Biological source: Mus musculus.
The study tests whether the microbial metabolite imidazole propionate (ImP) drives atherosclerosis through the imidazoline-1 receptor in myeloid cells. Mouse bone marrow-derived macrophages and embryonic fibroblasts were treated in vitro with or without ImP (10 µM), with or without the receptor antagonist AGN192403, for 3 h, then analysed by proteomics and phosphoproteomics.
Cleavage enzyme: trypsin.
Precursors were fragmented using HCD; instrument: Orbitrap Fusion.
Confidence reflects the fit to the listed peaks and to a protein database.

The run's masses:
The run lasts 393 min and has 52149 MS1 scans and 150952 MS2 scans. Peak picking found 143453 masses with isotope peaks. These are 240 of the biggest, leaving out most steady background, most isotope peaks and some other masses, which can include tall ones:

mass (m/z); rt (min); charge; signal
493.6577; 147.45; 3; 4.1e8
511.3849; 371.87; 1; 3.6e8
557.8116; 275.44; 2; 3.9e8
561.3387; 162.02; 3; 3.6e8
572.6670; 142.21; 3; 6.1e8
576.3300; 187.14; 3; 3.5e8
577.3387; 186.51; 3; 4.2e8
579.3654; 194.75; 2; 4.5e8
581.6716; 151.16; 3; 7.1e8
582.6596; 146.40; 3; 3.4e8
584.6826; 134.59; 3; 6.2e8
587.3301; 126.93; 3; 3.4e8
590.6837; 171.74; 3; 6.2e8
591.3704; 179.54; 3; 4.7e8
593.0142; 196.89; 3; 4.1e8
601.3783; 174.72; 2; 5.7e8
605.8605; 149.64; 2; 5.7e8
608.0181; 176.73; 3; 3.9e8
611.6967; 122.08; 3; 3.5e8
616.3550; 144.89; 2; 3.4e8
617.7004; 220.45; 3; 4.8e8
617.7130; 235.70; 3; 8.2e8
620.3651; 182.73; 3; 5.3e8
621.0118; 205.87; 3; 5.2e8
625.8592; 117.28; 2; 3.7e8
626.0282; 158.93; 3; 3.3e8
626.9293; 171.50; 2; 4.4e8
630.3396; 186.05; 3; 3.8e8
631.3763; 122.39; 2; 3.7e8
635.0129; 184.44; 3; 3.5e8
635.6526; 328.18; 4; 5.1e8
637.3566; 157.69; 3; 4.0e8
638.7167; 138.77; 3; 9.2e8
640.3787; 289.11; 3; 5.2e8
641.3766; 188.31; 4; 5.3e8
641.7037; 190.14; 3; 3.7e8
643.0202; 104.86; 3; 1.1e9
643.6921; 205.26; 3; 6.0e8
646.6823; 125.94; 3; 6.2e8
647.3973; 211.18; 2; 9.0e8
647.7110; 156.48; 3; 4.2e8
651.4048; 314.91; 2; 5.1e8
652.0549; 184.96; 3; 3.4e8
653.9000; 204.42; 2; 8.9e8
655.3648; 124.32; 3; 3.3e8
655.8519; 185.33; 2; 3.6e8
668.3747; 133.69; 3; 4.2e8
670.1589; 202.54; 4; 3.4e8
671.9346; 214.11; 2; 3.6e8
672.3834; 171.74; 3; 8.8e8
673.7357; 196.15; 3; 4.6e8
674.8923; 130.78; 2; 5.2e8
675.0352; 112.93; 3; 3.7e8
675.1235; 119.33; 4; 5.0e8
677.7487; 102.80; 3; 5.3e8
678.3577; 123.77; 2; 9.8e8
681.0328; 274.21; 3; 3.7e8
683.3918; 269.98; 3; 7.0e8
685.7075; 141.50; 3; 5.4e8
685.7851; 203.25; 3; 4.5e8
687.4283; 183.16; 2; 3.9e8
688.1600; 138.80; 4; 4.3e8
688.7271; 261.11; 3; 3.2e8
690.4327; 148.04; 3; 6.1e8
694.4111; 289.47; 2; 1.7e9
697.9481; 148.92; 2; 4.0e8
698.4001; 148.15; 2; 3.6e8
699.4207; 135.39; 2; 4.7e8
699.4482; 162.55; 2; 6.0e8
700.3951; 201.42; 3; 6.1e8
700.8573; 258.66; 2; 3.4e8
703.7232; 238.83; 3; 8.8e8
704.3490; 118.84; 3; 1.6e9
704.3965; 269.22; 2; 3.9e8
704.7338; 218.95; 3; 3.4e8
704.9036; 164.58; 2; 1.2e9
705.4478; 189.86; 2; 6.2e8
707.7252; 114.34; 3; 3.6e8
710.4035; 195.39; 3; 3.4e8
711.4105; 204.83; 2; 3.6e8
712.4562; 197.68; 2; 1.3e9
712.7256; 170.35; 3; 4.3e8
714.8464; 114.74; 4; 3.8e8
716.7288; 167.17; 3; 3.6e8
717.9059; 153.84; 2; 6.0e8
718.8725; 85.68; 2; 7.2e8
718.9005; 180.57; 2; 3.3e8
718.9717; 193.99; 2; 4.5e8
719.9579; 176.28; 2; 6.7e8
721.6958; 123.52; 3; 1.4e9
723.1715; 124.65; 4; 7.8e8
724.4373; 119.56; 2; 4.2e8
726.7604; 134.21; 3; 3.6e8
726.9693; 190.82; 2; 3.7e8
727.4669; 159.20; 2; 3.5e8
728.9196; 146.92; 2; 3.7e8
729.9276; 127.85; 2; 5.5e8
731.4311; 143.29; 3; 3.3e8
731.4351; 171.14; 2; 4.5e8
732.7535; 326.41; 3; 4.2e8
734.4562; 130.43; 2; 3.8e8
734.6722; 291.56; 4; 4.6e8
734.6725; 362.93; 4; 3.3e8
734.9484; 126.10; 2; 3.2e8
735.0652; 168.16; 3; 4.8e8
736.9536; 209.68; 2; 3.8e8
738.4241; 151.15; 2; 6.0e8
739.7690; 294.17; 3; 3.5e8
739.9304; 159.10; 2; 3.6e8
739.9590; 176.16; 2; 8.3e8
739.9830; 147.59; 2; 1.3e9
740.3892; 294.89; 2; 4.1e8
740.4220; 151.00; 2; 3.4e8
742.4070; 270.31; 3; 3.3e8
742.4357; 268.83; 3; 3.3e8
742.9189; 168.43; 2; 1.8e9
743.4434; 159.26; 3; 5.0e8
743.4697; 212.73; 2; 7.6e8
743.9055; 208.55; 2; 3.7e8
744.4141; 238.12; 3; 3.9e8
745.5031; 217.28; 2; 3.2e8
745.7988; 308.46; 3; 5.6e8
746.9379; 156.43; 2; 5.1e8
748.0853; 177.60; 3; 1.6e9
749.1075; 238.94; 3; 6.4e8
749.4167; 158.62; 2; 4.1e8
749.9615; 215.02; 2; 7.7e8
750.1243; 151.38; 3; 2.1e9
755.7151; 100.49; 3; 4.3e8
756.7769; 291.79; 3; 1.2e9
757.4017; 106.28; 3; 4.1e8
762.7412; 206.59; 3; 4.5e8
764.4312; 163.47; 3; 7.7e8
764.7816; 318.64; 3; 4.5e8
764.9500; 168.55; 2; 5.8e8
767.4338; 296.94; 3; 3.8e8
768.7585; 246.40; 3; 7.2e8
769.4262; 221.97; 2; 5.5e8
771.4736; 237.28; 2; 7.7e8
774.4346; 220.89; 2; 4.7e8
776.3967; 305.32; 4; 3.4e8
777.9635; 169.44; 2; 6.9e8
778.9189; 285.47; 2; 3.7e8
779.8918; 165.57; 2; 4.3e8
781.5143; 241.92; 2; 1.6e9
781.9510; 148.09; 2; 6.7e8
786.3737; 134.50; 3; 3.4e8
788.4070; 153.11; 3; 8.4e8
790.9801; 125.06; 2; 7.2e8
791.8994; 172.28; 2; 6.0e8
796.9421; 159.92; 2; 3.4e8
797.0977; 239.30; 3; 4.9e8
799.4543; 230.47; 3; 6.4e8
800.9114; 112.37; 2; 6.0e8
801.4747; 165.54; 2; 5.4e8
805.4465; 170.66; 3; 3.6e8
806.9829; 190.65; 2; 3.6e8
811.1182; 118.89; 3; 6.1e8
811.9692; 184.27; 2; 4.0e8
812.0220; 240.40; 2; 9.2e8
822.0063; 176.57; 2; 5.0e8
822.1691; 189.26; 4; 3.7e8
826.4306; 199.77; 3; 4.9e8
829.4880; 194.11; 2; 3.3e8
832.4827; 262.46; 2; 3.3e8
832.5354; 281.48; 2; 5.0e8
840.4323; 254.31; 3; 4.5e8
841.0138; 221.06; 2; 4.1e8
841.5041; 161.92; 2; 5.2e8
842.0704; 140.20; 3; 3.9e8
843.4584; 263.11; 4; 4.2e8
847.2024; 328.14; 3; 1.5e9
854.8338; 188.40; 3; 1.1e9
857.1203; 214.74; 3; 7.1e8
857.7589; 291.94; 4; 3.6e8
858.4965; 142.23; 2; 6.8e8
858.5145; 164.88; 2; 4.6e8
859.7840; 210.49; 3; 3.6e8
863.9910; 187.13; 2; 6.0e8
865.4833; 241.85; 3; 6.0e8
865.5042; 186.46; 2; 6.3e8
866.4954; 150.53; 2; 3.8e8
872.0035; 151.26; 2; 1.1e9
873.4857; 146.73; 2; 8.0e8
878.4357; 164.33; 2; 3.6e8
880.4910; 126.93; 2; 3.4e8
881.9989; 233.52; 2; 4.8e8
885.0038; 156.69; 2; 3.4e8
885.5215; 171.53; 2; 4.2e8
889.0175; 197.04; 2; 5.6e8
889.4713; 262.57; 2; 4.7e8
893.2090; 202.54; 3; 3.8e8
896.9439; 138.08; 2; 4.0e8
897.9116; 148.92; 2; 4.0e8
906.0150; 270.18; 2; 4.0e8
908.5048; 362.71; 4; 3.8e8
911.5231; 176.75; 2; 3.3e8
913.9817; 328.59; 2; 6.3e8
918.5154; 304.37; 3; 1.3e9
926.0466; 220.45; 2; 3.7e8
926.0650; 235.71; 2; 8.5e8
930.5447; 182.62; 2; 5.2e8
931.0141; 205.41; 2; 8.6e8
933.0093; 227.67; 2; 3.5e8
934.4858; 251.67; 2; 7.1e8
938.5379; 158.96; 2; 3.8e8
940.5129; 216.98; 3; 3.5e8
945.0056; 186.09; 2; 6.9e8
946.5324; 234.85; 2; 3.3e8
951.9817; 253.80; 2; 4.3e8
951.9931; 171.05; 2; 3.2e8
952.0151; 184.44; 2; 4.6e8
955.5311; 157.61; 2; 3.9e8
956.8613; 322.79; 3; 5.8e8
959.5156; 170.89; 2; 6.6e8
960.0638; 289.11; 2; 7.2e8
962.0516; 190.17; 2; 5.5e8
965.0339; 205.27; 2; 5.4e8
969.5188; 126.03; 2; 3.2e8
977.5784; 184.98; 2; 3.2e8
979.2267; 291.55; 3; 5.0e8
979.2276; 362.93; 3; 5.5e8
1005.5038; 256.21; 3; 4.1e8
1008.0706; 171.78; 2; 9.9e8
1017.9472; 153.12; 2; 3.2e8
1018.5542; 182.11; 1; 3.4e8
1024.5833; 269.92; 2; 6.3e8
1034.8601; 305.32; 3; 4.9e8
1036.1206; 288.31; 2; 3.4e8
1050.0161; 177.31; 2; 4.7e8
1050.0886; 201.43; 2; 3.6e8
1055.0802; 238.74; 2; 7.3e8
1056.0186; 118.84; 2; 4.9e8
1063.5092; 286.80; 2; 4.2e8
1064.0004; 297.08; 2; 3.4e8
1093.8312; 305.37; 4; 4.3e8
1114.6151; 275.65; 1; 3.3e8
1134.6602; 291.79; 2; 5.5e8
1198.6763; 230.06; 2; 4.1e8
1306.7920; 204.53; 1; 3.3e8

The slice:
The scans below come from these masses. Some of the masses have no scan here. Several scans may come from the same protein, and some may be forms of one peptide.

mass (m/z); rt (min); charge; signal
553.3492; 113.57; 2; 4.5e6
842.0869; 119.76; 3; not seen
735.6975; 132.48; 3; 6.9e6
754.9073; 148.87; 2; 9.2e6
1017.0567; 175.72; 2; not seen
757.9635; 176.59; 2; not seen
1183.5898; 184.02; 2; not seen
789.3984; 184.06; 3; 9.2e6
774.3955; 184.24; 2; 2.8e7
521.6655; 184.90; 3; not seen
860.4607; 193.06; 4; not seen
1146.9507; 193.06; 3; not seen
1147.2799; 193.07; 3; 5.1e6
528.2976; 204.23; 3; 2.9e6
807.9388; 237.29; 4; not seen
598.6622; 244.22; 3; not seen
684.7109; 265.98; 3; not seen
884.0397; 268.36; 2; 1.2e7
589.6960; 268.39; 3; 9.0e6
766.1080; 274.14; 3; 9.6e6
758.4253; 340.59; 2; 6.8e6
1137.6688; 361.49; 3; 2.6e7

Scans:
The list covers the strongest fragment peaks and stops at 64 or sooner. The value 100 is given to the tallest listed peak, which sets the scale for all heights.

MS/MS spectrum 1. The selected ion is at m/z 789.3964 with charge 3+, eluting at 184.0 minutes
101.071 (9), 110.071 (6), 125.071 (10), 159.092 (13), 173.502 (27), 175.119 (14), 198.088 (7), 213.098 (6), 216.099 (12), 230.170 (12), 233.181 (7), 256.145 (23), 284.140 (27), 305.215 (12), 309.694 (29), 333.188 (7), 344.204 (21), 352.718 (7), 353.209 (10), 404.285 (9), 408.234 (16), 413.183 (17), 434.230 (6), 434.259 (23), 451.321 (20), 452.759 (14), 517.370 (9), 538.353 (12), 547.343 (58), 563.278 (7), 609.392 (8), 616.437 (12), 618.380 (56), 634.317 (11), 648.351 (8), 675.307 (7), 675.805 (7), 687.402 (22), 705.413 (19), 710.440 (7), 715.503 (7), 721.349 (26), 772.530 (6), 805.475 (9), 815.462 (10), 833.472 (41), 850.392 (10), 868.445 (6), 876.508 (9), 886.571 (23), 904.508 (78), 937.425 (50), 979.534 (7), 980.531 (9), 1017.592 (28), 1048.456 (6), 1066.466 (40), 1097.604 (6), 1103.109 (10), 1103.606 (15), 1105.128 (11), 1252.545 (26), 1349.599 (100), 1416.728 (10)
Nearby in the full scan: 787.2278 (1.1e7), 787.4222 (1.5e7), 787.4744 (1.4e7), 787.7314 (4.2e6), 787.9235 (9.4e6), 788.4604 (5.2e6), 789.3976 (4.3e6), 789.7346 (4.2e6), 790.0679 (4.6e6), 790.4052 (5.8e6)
Identified fragments: y12 (1349.599), b6 (904.508), b2 (547.343), b3 (618.380), y9 (937.425), b5 (833.472), y10 (1066.466), b7 (1017.592), PW internal (284.140), y7 (721.349), y11 (1252.545), b1 (434.259), PW-CO internal (256.145), b4-H2O (687.402), b4 (705.413), PWE internal (413.183), y1 (175.119), immonium W (159.092), cleaved tag (305.215), SQ internal (216.099), y6 (634.317), y8 (850.392), b5-H2O (815.462), immonium Q (101.071), a6 (876.508), a5 (805.475), SQ-H2O internal (198.088), y3 (333.188), y12++ isotope (675.805), y12++ (675.307), y5 (563.278), y10-H2O (1048.456)
Call: (tmtpro)-ELASQALPWESESAETTGR
Estimated probability: 0.99

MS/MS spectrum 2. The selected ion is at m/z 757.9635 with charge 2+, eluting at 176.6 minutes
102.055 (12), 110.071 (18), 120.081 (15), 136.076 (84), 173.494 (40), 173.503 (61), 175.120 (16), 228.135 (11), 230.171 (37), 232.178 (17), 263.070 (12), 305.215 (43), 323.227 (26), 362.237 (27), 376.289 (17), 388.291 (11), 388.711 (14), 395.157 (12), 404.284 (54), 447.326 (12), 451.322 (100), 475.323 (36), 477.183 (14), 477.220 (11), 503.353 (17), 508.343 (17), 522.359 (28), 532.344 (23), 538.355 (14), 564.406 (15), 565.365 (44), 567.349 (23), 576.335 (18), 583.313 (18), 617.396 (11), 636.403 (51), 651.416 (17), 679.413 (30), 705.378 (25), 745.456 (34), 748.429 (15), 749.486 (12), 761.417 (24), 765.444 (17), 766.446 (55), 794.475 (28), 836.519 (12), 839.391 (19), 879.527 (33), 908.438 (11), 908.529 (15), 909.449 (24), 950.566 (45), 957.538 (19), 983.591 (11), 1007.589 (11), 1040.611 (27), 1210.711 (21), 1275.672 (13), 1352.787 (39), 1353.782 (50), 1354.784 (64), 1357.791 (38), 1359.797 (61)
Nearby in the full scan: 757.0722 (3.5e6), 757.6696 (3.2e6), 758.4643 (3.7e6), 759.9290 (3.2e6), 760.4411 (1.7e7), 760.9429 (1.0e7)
Identified fragments: y1 (451.322), b5 (766.446), y4 (636.403), b7 (950.566), y3 (565.365), cleaved tag (305.215), b2 (475.323), b6 (879.527), b4 (679.413), y8 (1040.611), b1 (362.237), b3 (532.344), a4 (651.416), y2 (508.343), immonium F (120.081), b5-H2O (748.429), y6 (836.519), y5 (749.486), a2 (447.326), b8 (1007.589), y7 (983.591)
Call: (tmtpro)-GLGFSIAGGK(tmtpro)
Estimated probability: 0.99

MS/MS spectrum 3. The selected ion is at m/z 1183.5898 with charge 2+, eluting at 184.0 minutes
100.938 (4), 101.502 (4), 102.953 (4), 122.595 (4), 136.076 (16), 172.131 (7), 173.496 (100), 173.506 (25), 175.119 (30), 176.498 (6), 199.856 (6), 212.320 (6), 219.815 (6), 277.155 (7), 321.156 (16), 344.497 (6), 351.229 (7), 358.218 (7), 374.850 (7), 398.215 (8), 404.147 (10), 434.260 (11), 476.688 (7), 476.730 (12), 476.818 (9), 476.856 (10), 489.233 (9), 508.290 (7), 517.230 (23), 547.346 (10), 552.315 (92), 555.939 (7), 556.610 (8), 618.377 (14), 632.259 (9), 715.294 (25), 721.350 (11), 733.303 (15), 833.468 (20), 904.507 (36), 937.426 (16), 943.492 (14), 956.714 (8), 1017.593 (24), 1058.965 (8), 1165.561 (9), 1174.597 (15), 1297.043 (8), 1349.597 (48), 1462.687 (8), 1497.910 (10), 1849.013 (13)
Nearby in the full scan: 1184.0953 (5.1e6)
The same neutral mass as scan 1, at another charge and at about the same time. Recurring here: scan 1's b3, b5, b6, b7, y1, y7, y9 and y12.
Identified fragments: y12 (1349.597), b6 (904.507), y1 (175.119), b7 (1017.593), b5 (833.468), y9 (937.426), precursor-H2O++ (1174.597), b3 (618.377), y7 (721.350), b1 (434.260), b2 (547.346), y13 (1462.687)
Call: (tmtpro)-ELASQALPWESESAETTGR
Estimated probability: 0.99

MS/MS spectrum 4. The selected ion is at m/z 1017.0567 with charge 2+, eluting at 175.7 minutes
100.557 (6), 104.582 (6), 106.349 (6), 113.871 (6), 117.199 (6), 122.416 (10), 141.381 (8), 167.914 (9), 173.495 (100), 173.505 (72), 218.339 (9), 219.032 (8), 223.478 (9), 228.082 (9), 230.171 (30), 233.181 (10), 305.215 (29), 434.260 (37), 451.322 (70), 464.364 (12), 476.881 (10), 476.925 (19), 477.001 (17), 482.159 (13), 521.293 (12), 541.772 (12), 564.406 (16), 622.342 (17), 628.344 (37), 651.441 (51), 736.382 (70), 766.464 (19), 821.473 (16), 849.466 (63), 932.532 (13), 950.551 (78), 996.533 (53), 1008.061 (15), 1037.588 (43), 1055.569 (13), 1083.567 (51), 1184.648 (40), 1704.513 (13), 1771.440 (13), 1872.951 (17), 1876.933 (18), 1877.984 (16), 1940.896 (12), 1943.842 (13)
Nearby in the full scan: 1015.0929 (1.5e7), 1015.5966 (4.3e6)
Identified fragments: y6 (950.551), b4 (736.382), y1 (451.322), b5 (849.466), b6 (996.533), y3 (651.441), b7 (1083.567), y7 (1037.588), y8 (1184.648), b1 (434.260), cleaved tag (305.215), y4 (766.464), b3 (622.342), a5 (821.473), y2 (564.406), precursor-H2O++ (1008.061), y6-H2O (932.532), a7 (1055.569), b2 (521.293)
Call: (tmtpro)-ESTNIFSPSDSLK(tmtpro)
Estimated probability: 0.99

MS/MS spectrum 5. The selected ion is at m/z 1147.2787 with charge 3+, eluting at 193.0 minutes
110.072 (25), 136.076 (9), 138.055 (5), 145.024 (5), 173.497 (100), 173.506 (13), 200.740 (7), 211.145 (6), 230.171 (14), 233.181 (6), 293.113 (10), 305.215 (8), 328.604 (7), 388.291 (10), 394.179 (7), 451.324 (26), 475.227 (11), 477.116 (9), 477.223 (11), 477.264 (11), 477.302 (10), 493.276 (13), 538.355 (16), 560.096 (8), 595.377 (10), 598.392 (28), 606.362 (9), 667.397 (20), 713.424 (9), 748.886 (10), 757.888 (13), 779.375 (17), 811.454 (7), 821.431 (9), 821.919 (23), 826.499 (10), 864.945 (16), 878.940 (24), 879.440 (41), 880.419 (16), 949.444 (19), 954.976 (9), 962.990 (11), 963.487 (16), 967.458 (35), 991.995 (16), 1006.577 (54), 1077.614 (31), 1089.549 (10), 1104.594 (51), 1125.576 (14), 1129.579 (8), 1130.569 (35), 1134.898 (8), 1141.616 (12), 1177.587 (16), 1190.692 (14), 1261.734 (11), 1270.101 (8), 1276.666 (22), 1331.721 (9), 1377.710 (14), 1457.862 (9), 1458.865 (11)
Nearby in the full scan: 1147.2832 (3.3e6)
Identified fragments: y6 (1006.577), b13++ (879.440), b6 (967.458), y7 (1077.614), y1 (451.324), immonium H (110.072), b12++ (821.919), b9 (1276.666), y3 (667.397), b6-H2O (949.444), b4 (779.375), y2 (538.355), b16++ (991.995), b5 (880.419), b15++ (963.487), b8 (1177.587), y8 (1190.692), b10 (1377.710), b19++ (1125.576), PAGPVA internal (493.276), b11++ (757.888), precursor-NH3+++ (1141.616), y9 (1261.734), y11 isotope (1458.865), b11-H2O++ (748.886), y11 (1457.862), b15-NH3++ (954.976), cleaved tag (305.215), PL internal (211.145)
Call: (tmtpro)-SEEETSPLVTHQN(deam)PAGPVAIAPELESK(tmtpro)
Estimated probability: 0.80
Close rivals: (tmtpro)-SEEETSPLVTHQNPAGPVAIAPELESK(tmtpro) picked at isotope +1, 0.10

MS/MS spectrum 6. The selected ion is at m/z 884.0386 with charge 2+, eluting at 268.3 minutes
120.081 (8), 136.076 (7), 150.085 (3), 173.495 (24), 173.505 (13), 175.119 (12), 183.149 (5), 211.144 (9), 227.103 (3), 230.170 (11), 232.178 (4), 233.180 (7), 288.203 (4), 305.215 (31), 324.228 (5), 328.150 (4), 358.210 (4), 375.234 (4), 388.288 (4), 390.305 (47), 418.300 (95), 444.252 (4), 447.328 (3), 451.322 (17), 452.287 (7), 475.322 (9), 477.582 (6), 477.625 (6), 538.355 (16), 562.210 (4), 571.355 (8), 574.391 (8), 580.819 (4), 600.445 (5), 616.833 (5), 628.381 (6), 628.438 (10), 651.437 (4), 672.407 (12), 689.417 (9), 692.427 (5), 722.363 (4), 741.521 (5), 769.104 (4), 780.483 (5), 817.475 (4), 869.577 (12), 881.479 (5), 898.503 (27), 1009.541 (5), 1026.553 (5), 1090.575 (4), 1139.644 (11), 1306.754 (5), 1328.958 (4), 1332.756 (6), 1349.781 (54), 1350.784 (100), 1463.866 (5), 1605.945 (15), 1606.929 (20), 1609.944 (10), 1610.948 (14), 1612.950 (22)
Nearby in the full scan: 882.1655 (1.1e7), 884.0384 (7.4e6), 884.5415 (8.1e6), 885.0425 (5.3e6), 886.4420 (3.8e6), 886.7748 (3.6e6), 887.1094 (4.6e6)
Identified fragments: b1 (418.300), y12 (1349.781), a1 (390.305), cleaved tag (305.215), y8 (898.503), b5 (869.577), y1 (175.119), y6 (672.407), y10 (1139.644), b3 (628.438), PL internal (211.144), y5 (571.355), PLLQ internal (452.287), y12-NH3 (1332.756), b4 (741.521), y9-NH3 (1009.541), PL-CO internal (183.149), y9 (1026.553), a3 (600.445), y8-NH3 (881.479), PLL internal (324.228), y2 (288.203), y3-NH3 (358.210), y3 (375.234), PET internal (328.150), PE internal (227.103)
Call: (tmtpro)-LPLLQPETPVSLR
Estimated probability: 0.99

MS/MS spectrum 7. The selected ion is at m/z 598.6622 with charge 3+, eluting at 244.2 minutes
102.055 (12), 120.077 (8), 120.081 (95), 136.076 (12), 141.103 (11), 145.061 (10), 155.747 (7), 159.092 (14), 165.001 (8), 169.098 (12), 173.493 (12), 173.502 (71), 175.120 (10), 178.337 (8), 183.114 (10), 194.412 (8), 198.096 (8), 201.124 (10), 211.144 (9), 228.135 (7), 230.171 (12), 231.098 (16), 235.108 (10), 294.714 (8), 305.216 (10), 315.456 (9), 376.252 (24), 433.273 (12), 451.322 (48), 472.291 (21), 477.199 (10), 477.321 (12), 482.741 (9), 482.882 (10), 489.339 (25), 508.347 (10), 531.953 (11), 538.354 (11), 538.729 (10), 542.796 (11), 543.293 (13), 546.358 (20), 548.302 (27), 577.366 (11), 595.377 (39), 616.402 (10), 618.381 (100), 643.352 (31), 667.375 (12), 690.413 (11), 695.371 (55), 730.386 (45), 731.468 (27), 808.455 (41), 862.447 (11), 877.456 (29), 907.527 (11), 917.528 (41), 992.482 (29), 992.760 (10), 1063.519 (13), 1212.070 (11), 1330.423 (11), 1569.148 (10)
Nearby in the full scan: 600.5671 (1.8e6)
Identified fragments: b3 (618.381), immonium F (120.081), y7 (730.386), b6 (917.528), y6 (643.352), y8 (877.456), y9 (992.482), b4 (731.468), b2 (489.339), b1 (376.252), y4 (472.291), y10 (1063.519), immonium E (102.055), cleaved tag (305.216), y1 (175.120), y4-NH3++ (228.135)
Call: (tmtpro)-ALEIADFSGNPLSR
Estimated probability: 0.99

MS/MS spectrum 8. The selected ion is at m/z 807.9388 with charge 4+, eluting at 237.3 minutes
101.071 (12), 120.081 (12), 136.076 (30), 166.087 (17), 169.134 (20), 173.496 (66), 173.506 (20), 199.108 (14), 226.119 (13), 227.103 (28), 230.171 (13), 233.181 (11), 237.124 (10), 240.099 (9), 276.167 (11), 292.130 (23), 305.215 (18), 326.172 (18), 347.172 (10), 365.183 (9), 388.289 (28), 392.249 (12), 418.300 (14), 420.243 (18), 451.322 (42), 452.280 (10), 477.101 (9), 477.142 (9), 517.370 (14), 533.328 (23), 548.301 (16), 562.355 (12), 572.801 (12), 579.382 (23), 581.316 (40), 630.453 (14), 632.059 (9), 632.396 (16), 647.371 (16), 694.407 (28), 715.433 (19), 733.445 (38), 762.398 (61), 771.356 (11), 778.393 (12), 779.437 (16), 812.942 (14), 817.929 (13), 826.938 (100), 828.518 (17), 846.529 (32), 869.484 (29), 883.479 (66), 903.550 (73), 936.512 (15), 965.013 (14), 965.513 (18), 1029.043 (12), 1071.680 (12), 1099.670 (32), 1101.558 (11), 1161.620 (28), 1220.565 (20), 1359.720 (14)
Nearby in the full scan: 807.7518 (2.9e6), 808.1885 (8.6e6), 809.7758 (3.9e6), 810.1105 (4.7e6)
Identified fragments: b6 (903.550), y1 (451.322), y7++ (581.316), b4 (733.445), b5 (846.529), b8 (1099.670), y7 (1161.620), y3 (694.407), y2 (579.382), b2 (533.328), b4-H2O (715.433), VPE internal (326.172), cleaved tag (305.215), b5-H2O (828.518), b3 (632.396), y5 (936.512), b1 (418.300), y9 (1359.720), a8 (1071.680), y2-NH3 (562.355), immonium Q (101.071), y7-NH3++ (572.801)
Call: (tmtpro)-LDVTLGPVPEVSETQPTPQNQDQK(tmtpro)
Estimated probability: 0.99

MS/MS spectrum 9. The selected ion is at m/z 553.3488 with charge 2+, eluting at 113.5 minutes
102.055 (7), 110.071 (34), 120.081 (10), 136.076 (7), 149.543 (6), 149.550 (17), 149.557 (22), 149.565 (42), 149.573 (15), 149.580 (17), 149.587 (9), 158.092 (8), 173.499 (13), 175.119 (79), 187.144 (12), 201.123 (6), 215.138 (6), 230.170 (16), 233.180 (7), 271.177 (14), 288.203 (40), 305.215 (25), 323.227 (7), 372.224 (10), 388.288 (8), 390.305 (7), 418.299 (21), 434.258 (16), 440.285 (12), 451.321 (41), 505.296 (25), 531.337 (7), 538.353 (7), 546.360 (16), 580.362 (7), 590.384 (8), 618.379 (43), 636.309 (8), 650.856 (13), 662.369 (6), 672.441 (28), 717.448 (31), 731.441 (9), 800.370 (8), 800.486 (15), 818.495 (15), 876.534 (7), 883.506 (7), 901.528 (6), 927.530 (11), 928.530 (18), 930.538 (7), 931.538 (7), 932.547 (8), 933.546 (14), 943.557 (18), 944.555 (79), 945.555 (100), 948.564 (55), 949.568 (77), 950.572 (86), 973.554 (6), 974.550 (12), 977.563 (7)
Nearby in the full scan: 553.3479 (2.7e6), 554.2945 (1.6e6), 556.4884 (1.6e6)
Identified fragments: y1 (175.119), b3 (618.379), y2 (288.203), b4 (717.448), y6 (672.441), cleaved tag (305.215), b2 (505.296), b1 (434.258), b5 (818.495), b5-H2O (800.486), y2-NH3 (271.177), y3-NH3 (372.224), y1-NH3 (158.092), a3 (590.384), immonium E (102.055)
Call: (tmtpro)-EALVTIR
Estimated probability: 0.95

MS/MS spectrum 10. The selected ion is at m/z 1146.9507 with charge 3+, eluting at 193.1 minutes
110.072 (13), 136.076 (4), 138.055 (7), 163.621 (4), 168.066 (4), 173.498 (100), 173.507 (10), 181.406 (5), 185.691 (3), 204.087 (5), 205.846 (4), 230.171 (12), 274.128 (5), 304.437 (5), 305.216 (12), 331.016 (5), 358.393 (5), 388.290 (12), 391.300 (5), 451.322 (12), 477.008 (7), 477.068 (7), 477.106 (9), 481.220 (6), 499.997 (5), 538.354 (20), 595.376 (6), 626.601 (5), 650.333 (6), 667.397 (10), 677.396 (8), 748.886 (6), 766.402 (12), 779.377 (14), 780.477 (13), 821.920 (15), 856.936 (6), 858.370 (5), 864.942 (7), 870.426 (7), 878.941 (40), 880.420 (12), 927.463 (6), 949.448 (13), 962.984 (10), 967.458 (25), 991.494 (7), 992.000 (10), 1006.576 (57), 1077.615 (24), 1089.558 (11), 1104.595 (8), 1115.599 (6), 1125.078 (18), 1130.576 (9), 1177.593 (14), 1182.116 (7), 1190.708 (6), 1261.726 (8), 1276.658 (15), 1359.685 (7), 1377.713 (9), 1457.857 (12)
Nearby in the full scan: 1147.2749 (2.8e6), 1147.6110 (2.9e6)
Identified fragments: y6 (1006.576), b13++ (878.941), b6 (967.458), y7 (1077.615), y2 (538.354), b19++ (1125.078), b12++ (821.920), b9 (1276.658), b4 (779.377), b8 (1177.593), immonium H (110.072), y4 (780.477), b6-H2O (949.448), y11 (1457.857), y1 (451.322), cleaved tag (305.216), b5 (880.420), b18++ (1089.558), b16++ isotope (992.000), b15++ (962.984), y3 (667.397), b10 (1377.713), y9 (1261.726), b16++ (991.494), b13-NH3++ (870.426), b11-H2O++ (748.886), y8 (1190.708), THQN internal (481.220), b3 (650.333), b14++ (927.463)
Call: (tmtpro)-SEEETSPLVTHQNPAGPVAIAPELESK(tmtpro)
Estimated probability: 0.99

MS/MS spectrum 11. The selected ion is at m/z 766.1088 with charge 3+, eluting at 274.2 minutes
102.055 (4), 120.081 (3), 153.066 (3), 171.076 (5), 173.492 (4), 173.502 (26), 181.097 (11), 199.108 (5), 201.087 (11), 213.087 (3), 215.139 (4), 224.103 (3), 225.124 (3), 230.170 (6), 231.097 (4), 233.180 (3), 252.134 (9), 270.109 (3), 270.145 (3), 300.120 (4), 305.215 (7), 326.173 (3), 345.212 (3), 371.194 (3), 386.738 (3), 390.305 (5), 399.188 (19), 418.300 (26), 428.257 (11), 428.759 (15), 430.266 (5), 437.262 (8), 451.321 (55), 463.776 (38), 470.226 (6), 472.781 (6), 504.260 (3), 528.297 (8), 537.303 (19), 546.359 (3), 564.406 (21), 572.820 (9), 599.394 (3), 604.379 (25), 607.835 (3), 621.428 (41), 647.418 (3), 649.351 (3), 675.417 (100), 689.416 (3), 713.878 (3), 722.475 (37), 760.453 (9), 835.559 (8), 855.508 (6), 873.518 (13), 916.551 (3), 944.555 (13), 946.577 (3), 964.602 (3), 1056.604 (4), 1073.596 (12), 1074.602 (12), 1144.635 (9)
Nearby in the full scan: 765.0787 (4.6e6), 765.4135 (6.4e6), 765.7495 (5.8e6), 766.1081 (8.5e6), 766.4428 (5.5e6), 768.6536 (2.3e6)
Identified fragments: b3 (675.417), y1 (451.321), y3 (621.428), y4 (722.475), b1 (418.300), b2 (604.379), y2 (564.406), PTAE internal (399.188), b5 (873.518), b6 (944.555), b7 isotope (1074.602), b7 (1073.596), PT-H2O internal (181.097), AE internal (201.087), APT-H2O internal (252.134), b8 (1144.635), y5 (835.559), cleaved tag (305.215), PTAEA internal (470.226), b5-H2O (855.508), a1 (390.305), PT internal (199.108), TE internal (231.097), LT internal (215.139), immonium E (102.055), a3 (647.418), y6 (964.602), TE-H2O internal (213.087), APT internal (270.145)
Call: (tmtpro)-IWAPTAEASTELTGLK(tmtpro)
Estimated probability: 0.99

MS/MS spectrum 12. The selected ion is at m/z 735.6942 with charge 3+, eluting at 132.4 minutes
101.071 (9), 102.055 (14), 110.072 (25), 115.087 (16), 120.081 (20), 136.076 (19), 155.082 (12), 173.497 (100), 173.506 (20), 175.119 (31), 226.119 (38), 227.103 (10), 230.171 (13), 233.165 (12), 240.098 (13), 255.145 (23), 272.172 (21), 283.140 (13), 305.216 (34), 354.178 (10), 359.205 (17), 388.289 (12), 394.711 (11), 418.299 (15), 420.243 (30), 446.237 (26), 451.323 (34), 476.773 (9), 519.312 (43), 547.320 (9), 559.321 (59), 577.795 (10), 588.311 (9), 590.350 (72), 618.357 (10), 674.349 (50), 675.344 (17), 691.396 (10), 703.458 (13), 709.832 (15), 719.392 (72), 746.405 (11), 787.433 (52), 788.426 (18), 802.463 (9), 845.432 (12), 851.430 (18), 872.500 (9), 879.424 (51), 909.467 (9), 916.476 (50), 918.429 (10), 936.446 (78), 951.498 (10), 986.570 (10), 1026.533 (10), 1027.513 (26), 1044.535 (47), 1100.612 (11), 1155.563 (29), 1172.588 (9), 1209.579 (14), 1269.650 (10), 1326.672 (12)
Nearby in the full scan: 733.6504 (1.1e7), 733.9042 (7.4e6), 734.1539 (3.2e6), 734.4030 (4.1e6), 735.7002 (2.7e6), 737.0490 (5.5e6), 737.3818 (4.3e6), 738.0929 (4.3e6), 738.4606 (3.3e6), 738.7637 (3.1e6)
Identified fragments: b6 (936.446), b3 (590.350), b4 (719.392), y5 (559.321), y7 (787.433), b5 (879.424), y6 (674.349), y8 (916.476), y9 (1044.535), b2 (519.312), PQ internal (226.119), cleaved tag (305.216), y1 (175.119), b1 (420.243), y10-NH3 (1155.563), y9-NH3 (1027.513), y4 (446.237), y2-NH3 (255.145), y2 (272.172), a5 (851.430), y3 (359.205), immonium E (102.055), GPQ internal (283.140), y12 (1326.672), GP internal (155.082), b6-H2O (918.429), y9-H2O (1026.533), y11 (1269.650), y10-H2O++ (577.795), PQQ internal (354.178), a4 (691.396), immonium Q (101.071), y10 (1172.588)
Call: (tmtpro)-DVAEC(cam)GPQQELDLSSPR
Estimated probability: 0.90

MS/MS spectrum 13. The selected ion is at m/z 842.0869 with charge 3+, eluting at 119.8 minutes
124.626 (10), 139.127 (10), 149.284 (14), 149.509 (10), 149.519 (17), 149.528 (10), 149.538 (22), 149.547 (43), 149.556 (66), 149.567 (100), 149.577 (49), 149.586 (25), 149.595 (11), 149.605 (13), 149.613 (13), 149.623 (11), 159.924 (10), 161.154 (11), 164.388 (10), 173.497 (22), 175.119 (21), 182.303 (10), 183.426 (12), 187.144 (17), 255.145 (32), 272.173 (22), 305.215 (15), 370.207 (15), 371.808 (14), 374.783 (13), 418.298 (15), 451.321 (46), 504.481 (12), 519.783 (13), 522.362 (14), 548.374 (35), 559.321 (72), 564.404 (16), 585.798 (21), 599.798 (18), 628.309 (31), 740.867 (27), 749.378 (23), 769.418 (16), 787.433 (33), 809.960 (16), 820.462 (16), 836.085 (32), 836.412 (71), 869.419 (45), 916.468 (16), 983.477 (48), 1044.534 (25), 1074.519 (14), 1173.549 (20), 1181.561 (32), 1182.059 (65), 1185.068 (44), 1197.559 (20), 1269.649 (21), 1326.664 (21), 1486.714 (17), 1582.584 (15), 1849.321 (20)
Compared with scan 12, the neutral mass is about 319.18 Da heavier. The peaks in common include scan 12's y1, y2, y5, y7, y8, y9, y11 and y12.
Identified fragments: y5 (559.321), precursor-NH3+++ (836.412), b14++ (983.477), b12++ (869.419), y7 (787.433), precursor-H2O+++ (836.085), b7-NH3 (1181.561), y2-NH3 (255.145), b8++ (628.309), b10++ (740.867), y9 (1044.534), y2 (272.173), y12 (1326.664), y11 (1269.649), y1 (175.119), b7++ (599.798), y13 (1486.714), y8 (916.468), y7-H2O (769.418), b4-H2O (820.462), cleaved tag (305.215), b3++ (370.207), b16-H2O++ (1074.519), b6++ (519.783)
Call: (tmtpro)-YRDVAEC(cam)GPQQELDLSSPR
Estimated probability: 0.99

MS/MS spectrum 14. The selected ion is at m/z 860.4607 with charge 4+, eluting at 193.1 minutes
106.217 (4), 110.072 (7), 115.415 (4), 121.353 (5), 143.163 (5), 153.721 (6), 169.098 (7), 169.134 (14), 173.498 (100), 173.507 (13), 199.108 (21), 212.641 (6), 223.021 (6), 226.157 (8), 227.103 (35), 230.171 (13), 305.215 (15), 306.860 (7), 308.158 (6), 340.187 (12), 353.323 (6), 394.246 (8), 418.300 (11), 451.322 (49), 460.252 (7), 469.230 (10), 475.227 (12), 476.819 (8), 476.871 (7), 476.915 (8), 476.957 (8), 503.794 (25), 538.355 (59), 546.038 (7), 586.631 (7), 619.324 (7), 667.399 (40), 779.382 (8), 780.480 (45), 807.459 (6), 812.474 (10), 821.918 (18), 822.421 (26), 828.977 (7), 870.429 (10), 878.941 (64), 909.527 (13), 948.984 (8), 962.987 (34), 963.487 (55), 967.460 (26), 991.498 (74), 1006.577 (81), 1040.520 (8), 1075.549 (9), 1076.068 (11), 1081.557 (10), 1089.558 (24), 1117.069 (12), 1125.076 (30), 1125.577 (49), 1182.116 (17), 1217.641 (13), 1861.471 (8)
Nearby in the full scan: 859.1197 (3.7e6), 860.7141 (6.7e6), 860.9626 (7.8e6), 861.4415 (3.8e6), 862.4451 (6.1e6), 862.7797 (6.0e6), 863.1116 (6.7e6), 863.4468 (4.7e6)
Same neutral mass as scan 10, in a different charge state and at about the same time. Recurring here: that scan's b16++, b18++, b19++, y1, y2, y3, y4 and y6.
Identified fragments: y6 (1006.577), b16++ (991.498), b13++ (878.941), y2 (538.355), b15++ isotope (963.487), b19++ isotope (1125.577), y1 (451.322), y4 (780.480), y3 (667.399), PE internal (227.103), b15++ (962.987), b19++ (1125.076), b12++ isotope (822.421), b6 (967.460), y6++ (503.794), b18++ (1089.558), PE-CO internal (199.108), b12++ (821.918), cleaved tag (305.215), y5 (909.527), PEL internal (340.187), b13-NH3++ (870.429), PELE internal (469.230), b4 (779.382), PA internal (169.098), immonium H (110.072)
Call: (tmtpro)-SEEETSPLVTHQNPAGPVAIAPELESK(tmtpro)
Estimated probability: 0.99

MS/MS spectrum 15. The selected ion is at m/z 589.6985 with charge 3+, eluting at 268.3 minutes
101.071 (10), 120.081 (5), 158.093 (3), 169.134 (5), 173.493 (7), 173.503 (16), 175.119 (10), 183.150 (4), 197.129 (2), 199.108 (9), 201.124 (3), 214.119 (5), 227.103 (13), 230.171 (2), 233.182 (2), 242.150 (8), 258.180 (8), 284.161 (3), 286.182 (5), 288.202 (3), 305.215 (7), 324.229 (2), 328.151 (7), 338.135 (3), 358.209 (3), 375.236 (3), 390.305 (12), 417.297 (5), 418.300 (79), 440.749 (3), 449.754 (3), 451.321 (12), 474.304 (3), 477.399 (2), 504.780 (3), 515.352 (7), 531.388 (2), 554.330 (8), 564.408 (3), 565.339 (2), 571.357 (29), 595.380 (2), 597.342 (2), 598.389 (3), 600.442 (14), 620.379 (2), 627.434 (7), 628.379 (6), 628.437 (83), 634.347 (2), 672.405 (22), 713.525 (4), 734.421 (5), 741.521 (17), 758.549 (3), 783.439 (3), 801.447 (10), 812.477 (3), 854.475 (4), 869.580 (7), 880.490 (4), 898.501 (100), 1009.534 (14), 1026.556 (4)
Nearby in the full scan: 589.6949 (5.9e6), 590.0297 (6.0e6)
The same neutral mass as scan 6, at another charge and at about the same time. Shared peaks include scan 6's b5, y1, y2, y3, y5, y6, y8 and y9.
Identified fragments: y8 (898.501), b3 (628.437), b1 (418.300), y5 (571.357), y6 (672.405), b4 (741.521), y9-NH3 (1009.534), a3 (600.442), PE internal (227.103), a1 (390.305), immonium Q (101.071), y7 (801.447), y1 (175.119), TP internal (199.108), LQ internal (242.150), y5-NH3 (554.330), PET internal (328.151), cleaved tag (305.215), b2 (515.352), b5 (869.580), y5++ (286.182), PV-CO internal (169.134), y8-H2O (880.490), a4 (713.525), y9 (1026.556), y3 (375.236), y8++ (449.754), y9-H2O++ (504.780), y3-NH3 (358.209), y7-H2O (783.439), PVS internal (284.161), y4 (474.304), SL internal (201.124), y8-H2O++ (440.749), y2 (288.202), y1-NH3 (158.093), PLL internal (324.229), PV internal (197.129)
Call: (tmtpro)-LPLLQPETPVSLR
Estimated probability: 0.99

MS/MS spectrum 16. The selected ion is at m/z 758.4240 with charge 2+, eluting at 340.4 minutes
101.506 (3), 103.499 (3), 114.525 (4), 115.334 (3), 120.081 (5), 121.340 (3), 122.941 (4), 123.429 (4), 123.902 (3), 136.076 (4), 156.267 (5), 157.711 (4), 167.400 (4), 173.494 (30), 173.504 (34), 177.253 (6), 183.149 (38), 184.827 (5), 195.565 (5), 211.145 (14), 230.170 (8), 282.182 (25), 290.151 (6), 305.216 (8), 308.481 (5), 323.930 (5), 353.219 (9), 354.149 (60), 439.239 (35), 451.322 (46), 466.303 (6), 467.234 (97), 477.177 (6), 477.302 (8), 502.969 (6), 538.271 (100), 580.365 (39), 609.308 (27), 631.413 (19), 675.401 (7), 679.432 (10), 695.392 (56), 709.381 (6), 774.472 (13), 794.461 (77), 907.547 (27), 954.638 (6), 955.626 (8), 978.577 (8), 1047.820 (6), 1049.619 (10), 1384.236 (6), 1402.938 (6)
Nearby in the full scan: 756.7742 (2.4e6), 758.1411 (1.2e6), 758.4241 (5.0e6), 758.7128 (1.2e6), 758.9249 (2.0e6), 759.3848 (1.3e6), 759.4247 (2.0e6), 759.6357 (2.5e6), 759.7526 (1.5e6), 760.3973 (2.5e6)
Identified fragments: y4 (794.461), y1 (451.322), y2 (580.365), y5 (907.547), y3 (679.432), cleaved tag (305.216)
Call: (tmtpro)-SGC(cam)LDVEK(tmtpro)
Estimated probability: 0.99

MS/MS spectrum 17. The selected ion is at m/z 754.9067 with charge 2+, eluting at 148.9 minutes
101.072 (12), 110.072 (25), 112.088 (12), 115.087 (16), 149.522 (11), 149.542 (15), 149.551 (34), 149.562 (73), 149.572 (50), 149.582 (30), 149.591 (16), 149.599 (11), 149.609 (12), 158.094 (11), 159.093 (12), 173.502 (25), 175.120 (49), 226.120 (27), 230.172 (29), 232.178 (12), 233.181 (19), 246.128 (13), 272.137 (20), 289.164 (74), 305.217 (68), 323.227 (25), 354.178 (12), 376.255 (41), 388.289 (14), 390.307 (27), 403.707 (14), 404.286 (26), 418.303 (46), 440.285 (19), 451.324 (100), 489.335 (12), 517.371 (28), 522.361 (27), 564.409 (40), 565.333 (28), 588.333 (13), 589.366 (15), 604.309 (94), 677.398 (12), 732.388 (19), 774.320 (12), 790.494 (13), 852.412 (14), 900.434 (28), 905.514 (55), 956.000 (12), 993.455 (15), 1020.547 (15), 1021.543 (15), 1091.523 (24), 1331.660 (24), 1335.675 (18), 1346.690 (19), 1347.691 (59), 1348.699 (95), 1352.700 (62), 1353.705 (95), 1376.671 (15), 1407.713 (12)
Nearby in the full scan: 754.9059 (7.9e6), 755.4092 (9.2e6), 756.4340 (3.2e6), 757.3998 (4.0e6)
Identified fragments: y5 (604.309), y2 (289.164), cleaved tag (305.217), b5 (905.514), y1 (175.120), b1 (418.303), b2 (517.371), a1 (390.307), y9 (1091.523), y2-NH3 (272.137), b4 (790.494), b3 (677.398), immonium R-NH3 (112.088), y1-NH3 (158.094)
Call: (tmtpro)-LVC(cam)LDVSENR
Estimated probability: 0.99

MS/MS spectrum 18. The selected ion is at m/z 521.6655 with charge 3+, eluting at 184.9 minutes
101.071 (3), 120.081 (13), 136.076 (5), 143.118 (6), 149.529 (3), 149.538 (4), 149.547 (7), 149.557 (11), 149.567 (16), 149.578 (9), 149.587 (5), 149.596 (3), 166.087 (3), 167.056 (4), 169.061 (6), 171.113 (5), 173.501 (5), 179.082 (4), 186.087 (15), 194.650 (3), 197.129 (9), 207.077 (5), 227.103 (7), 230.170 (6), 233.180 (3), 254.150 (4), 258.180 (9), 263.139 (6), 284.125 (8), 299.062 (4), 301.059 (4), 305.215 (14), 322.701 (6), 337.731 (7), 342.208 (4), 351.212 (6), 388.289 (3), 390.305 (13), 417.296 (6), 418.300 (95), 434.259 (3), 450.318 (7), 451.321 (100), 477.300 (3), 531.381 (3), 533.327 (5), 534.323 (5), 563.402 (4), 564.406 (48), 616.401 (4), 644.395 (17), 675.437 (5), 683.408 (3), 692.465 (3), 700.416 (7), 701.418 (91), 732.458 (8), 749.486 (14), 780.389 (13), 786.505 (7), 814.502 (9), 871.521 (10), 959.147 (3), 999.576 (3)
Identified fragments: y1 (451.321), b1 (418.300), b4 (701.418), y2 (564.406), b3 (644.395), GQ internal (186.087), cleaved tag (305.215), y4 (749.486), a1 (390.305), b6 (871.521), b5 (814.502), y4-NH3 (732.458), PEG internal (284.125), PE internal (227.103), a5 (786.505), GI-CO internal (143.118), y3-NH3 (675.437), GI internal (171.113), a3 (616.401), b7 (999.576), y3 (692.465), b4-H2O (683.408), immonium Q (101.071)
Call: (tmtpro)-LPEGIGQLK(tmtpro)
Estimated probability: 0.99

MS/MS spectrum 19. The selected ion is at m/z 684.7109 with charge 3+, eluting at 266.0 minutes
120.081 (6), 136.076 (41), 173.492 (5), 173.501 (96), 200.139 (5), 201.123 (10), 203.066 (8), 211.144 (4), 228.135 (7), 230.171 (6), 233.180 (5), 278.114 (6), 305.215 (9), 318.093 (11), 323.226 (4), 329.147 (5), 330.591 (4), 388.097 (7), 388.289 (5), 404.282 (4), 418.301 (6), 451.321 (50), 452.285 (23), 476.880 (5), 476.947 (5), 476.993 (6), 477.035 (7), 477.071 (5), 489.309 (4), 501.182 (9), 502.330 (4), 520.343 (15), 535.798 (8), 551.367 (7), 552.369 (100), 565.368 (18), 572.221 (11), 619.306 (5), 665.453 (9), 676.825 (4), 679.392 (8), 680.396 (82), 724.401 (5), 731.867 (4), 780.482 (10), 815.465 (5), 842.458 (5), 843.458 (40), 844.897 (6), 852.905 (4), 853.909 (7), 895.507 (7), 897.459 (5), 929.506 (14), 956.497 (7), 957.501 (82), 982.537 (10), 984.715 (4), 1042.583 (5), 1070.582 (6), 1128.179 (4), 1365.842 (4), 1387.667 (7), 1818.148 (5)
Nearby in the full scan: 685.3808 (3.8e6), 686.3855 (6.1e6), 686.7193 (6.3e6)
Identified fragments: y2 (552.369), b5 (957.501), b3 (680.396), y1 (451.321), immonium Y (136.076), b4 (843.458), b1 (452.285), b2 (565.368), a5 (929.506), SDD internal (318.093), LS internal (201.123), y4 (780.482), y6 (982.537), cleaved tag (305.215), y3 (665.453), SD internal (203.066), y5 (895.507), b9 (1387.667), NL internal (228.135), b6 (1070.582), YN internal (278.114), immonium F (120.081), NL-CO internal (200.139), a4 (815.465)
Call: (tmtpro)-FLDYNLSDDITK(tmtpro)
Estimated probability: 0.99

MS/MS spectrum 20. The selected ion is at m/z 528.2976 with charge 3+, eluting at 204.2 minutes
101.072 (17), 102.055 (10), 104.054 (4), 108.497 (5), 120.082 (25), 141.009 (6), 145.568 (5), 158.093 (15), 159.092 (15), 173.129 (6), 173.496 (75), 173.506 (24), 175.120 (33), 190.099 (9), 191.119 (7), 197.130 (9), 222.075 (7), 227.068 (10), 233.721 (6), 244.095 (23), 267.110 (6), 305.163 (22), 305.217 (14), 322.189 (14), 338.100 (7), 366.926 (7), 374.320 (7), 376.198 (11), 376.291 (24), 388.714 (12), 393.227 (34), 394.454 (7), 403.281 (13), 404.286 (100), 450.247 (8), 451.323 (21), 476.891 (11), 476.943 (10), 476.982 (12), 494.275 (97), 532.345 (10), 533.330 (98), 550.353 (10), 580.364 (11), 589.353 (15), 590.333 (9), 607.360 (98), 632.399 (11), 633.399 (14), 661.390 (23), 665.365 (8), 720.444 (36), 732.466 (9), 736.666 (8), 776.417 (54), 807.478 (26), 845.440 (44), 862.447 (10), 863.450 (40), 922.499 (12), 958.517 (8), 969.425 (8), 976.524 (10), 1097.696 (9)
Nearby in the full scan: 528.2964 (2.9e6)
Identified fragments: b1 (404.286), b2 (533.330), y5 (607.360), y4 (494.275), b4 (776.417), b5-H2O (845.440), b5 (863.450), y6 (720.444), y3 (393.227), y1 (175.120), y7 (807.478), immonium F (120.082), a1 (376.291), b3 (661.390), QD internal (244.095), y2-NH3 (305.163), immonium Q (101.072), y5-H2O (589.353), y1-NH3 (158.093), y2 (322.189), cleaved tag (305.217), a3 (633.399), y8 (922.499), y3-NH3 (376.198), immonium E (102.055), b6 (976.524), y5-NH3 (590.333), b6-H2O (958.517)
Call: (tmtpro)-VEQDSLLTAFR
Estimated probability: 0.99

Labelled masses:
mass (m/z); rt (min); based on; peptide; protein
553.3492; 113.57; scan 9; (tmtpro)-EALVTIR; Atxn10 (or a close relative)
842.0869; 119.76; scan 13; (tmtpro)-YRDVAEC(cam)GPQQELDLSSPR; Mcmbp
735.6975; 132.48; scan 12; (tmtpro)-DVAEC(cam)GPQQELDLSSPR; Mcmbp
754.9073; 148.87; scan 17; (tmtpro)-LVC(cam)LDVSENR; Scrib
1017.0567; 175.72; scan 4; (tmtpro)-ESTNIFSPSDSLK(tmtpro); Atxn10
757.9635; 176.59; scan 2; (tmtpro)-GLGFSIAGGK(tmtpro); Scrib
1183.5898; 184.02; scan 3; (tmtpro)-ELASQALPWESESAETTGR; Scrib
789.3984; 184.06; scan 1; (tmtpro)-ELASQALPWESESAETTGR; Scrib
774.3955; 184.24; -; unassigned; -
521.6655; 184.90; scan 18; (tmtpro)-LPEGIGQLK(tmtpro); Scrib
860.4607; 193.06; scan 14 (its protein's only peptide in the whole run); (tmtpro)-SEEETSPLVTHQNPAGPVAIAPELESK(tmtpro); Slc1a4 (rests on one peptide)
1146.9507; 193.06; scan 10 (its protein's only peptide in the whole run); (tmtpro)-SEEETSPLVTHQNPAGPVAIAPELESK(tmtpro); Slc1a4 (rests on one peptide)
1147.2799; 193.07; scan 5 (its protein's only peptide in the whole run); (tmtpro)-SEEETSPLVTHQN(deam)PAGPVAIAPELESK(tmtpro) (uncertain); Slc1a4 (rests on one peptide)
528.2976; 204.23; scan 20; (tmtpro)-VEQDSLLTAFR; Atxn10
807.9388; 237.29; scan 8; (tmtpro)-LDVTLGPVPEVSETQPTPQNQDQK(tmtpro); Ebna1bp2
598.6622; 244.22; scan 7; (tmtpro)-ALEIADFSGNPLSR; Scrib
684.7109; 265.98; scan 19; (tmtpro)-FLDYNLSDDITK(tmtpro); Mcmbp
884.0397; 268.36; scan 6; (tmtpro)-LPLLQPETPVSLR; Scrib
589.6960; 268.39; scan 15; (tmtpro)-LPLLQPETPVSLR; Scrib
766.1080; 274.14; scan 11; (tmtpro)-IWAPTAEASTELTGLK(tmtpro); Dcaf8
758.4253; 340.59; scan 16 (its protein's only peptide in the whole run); (tmtpro)-SGC(cam)LDVEK(tmtpro); Sbno2 (rests on one peptide)
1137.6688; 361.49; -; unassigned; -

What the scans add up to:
- Scans 1, 2, 3, 6, 7, 15, 17 and 18: 6 peptides of Protein scribble homolog (Scrib, Q80U72). These scans cover residues 106-119, 222-231, 258-266, 832-844, 857-866 and 1227-1245 of its 1665 residues.
- Scans 4, 9 and 20: 3 peptides of Ataxin-10 (Atxn10, P28658). These scans cover residues 123-133, 299-305 and 346-358 of its 475 residues. 1 of the peptides could also come from a close relative.
- Scans 12, 13 and 19: 3 peptides of Mini-chromosome maintenance complex-binding protein (Mcmbp, Q8R3C0). These scans cover residues 102-120 and 560-571 of its 642 residues.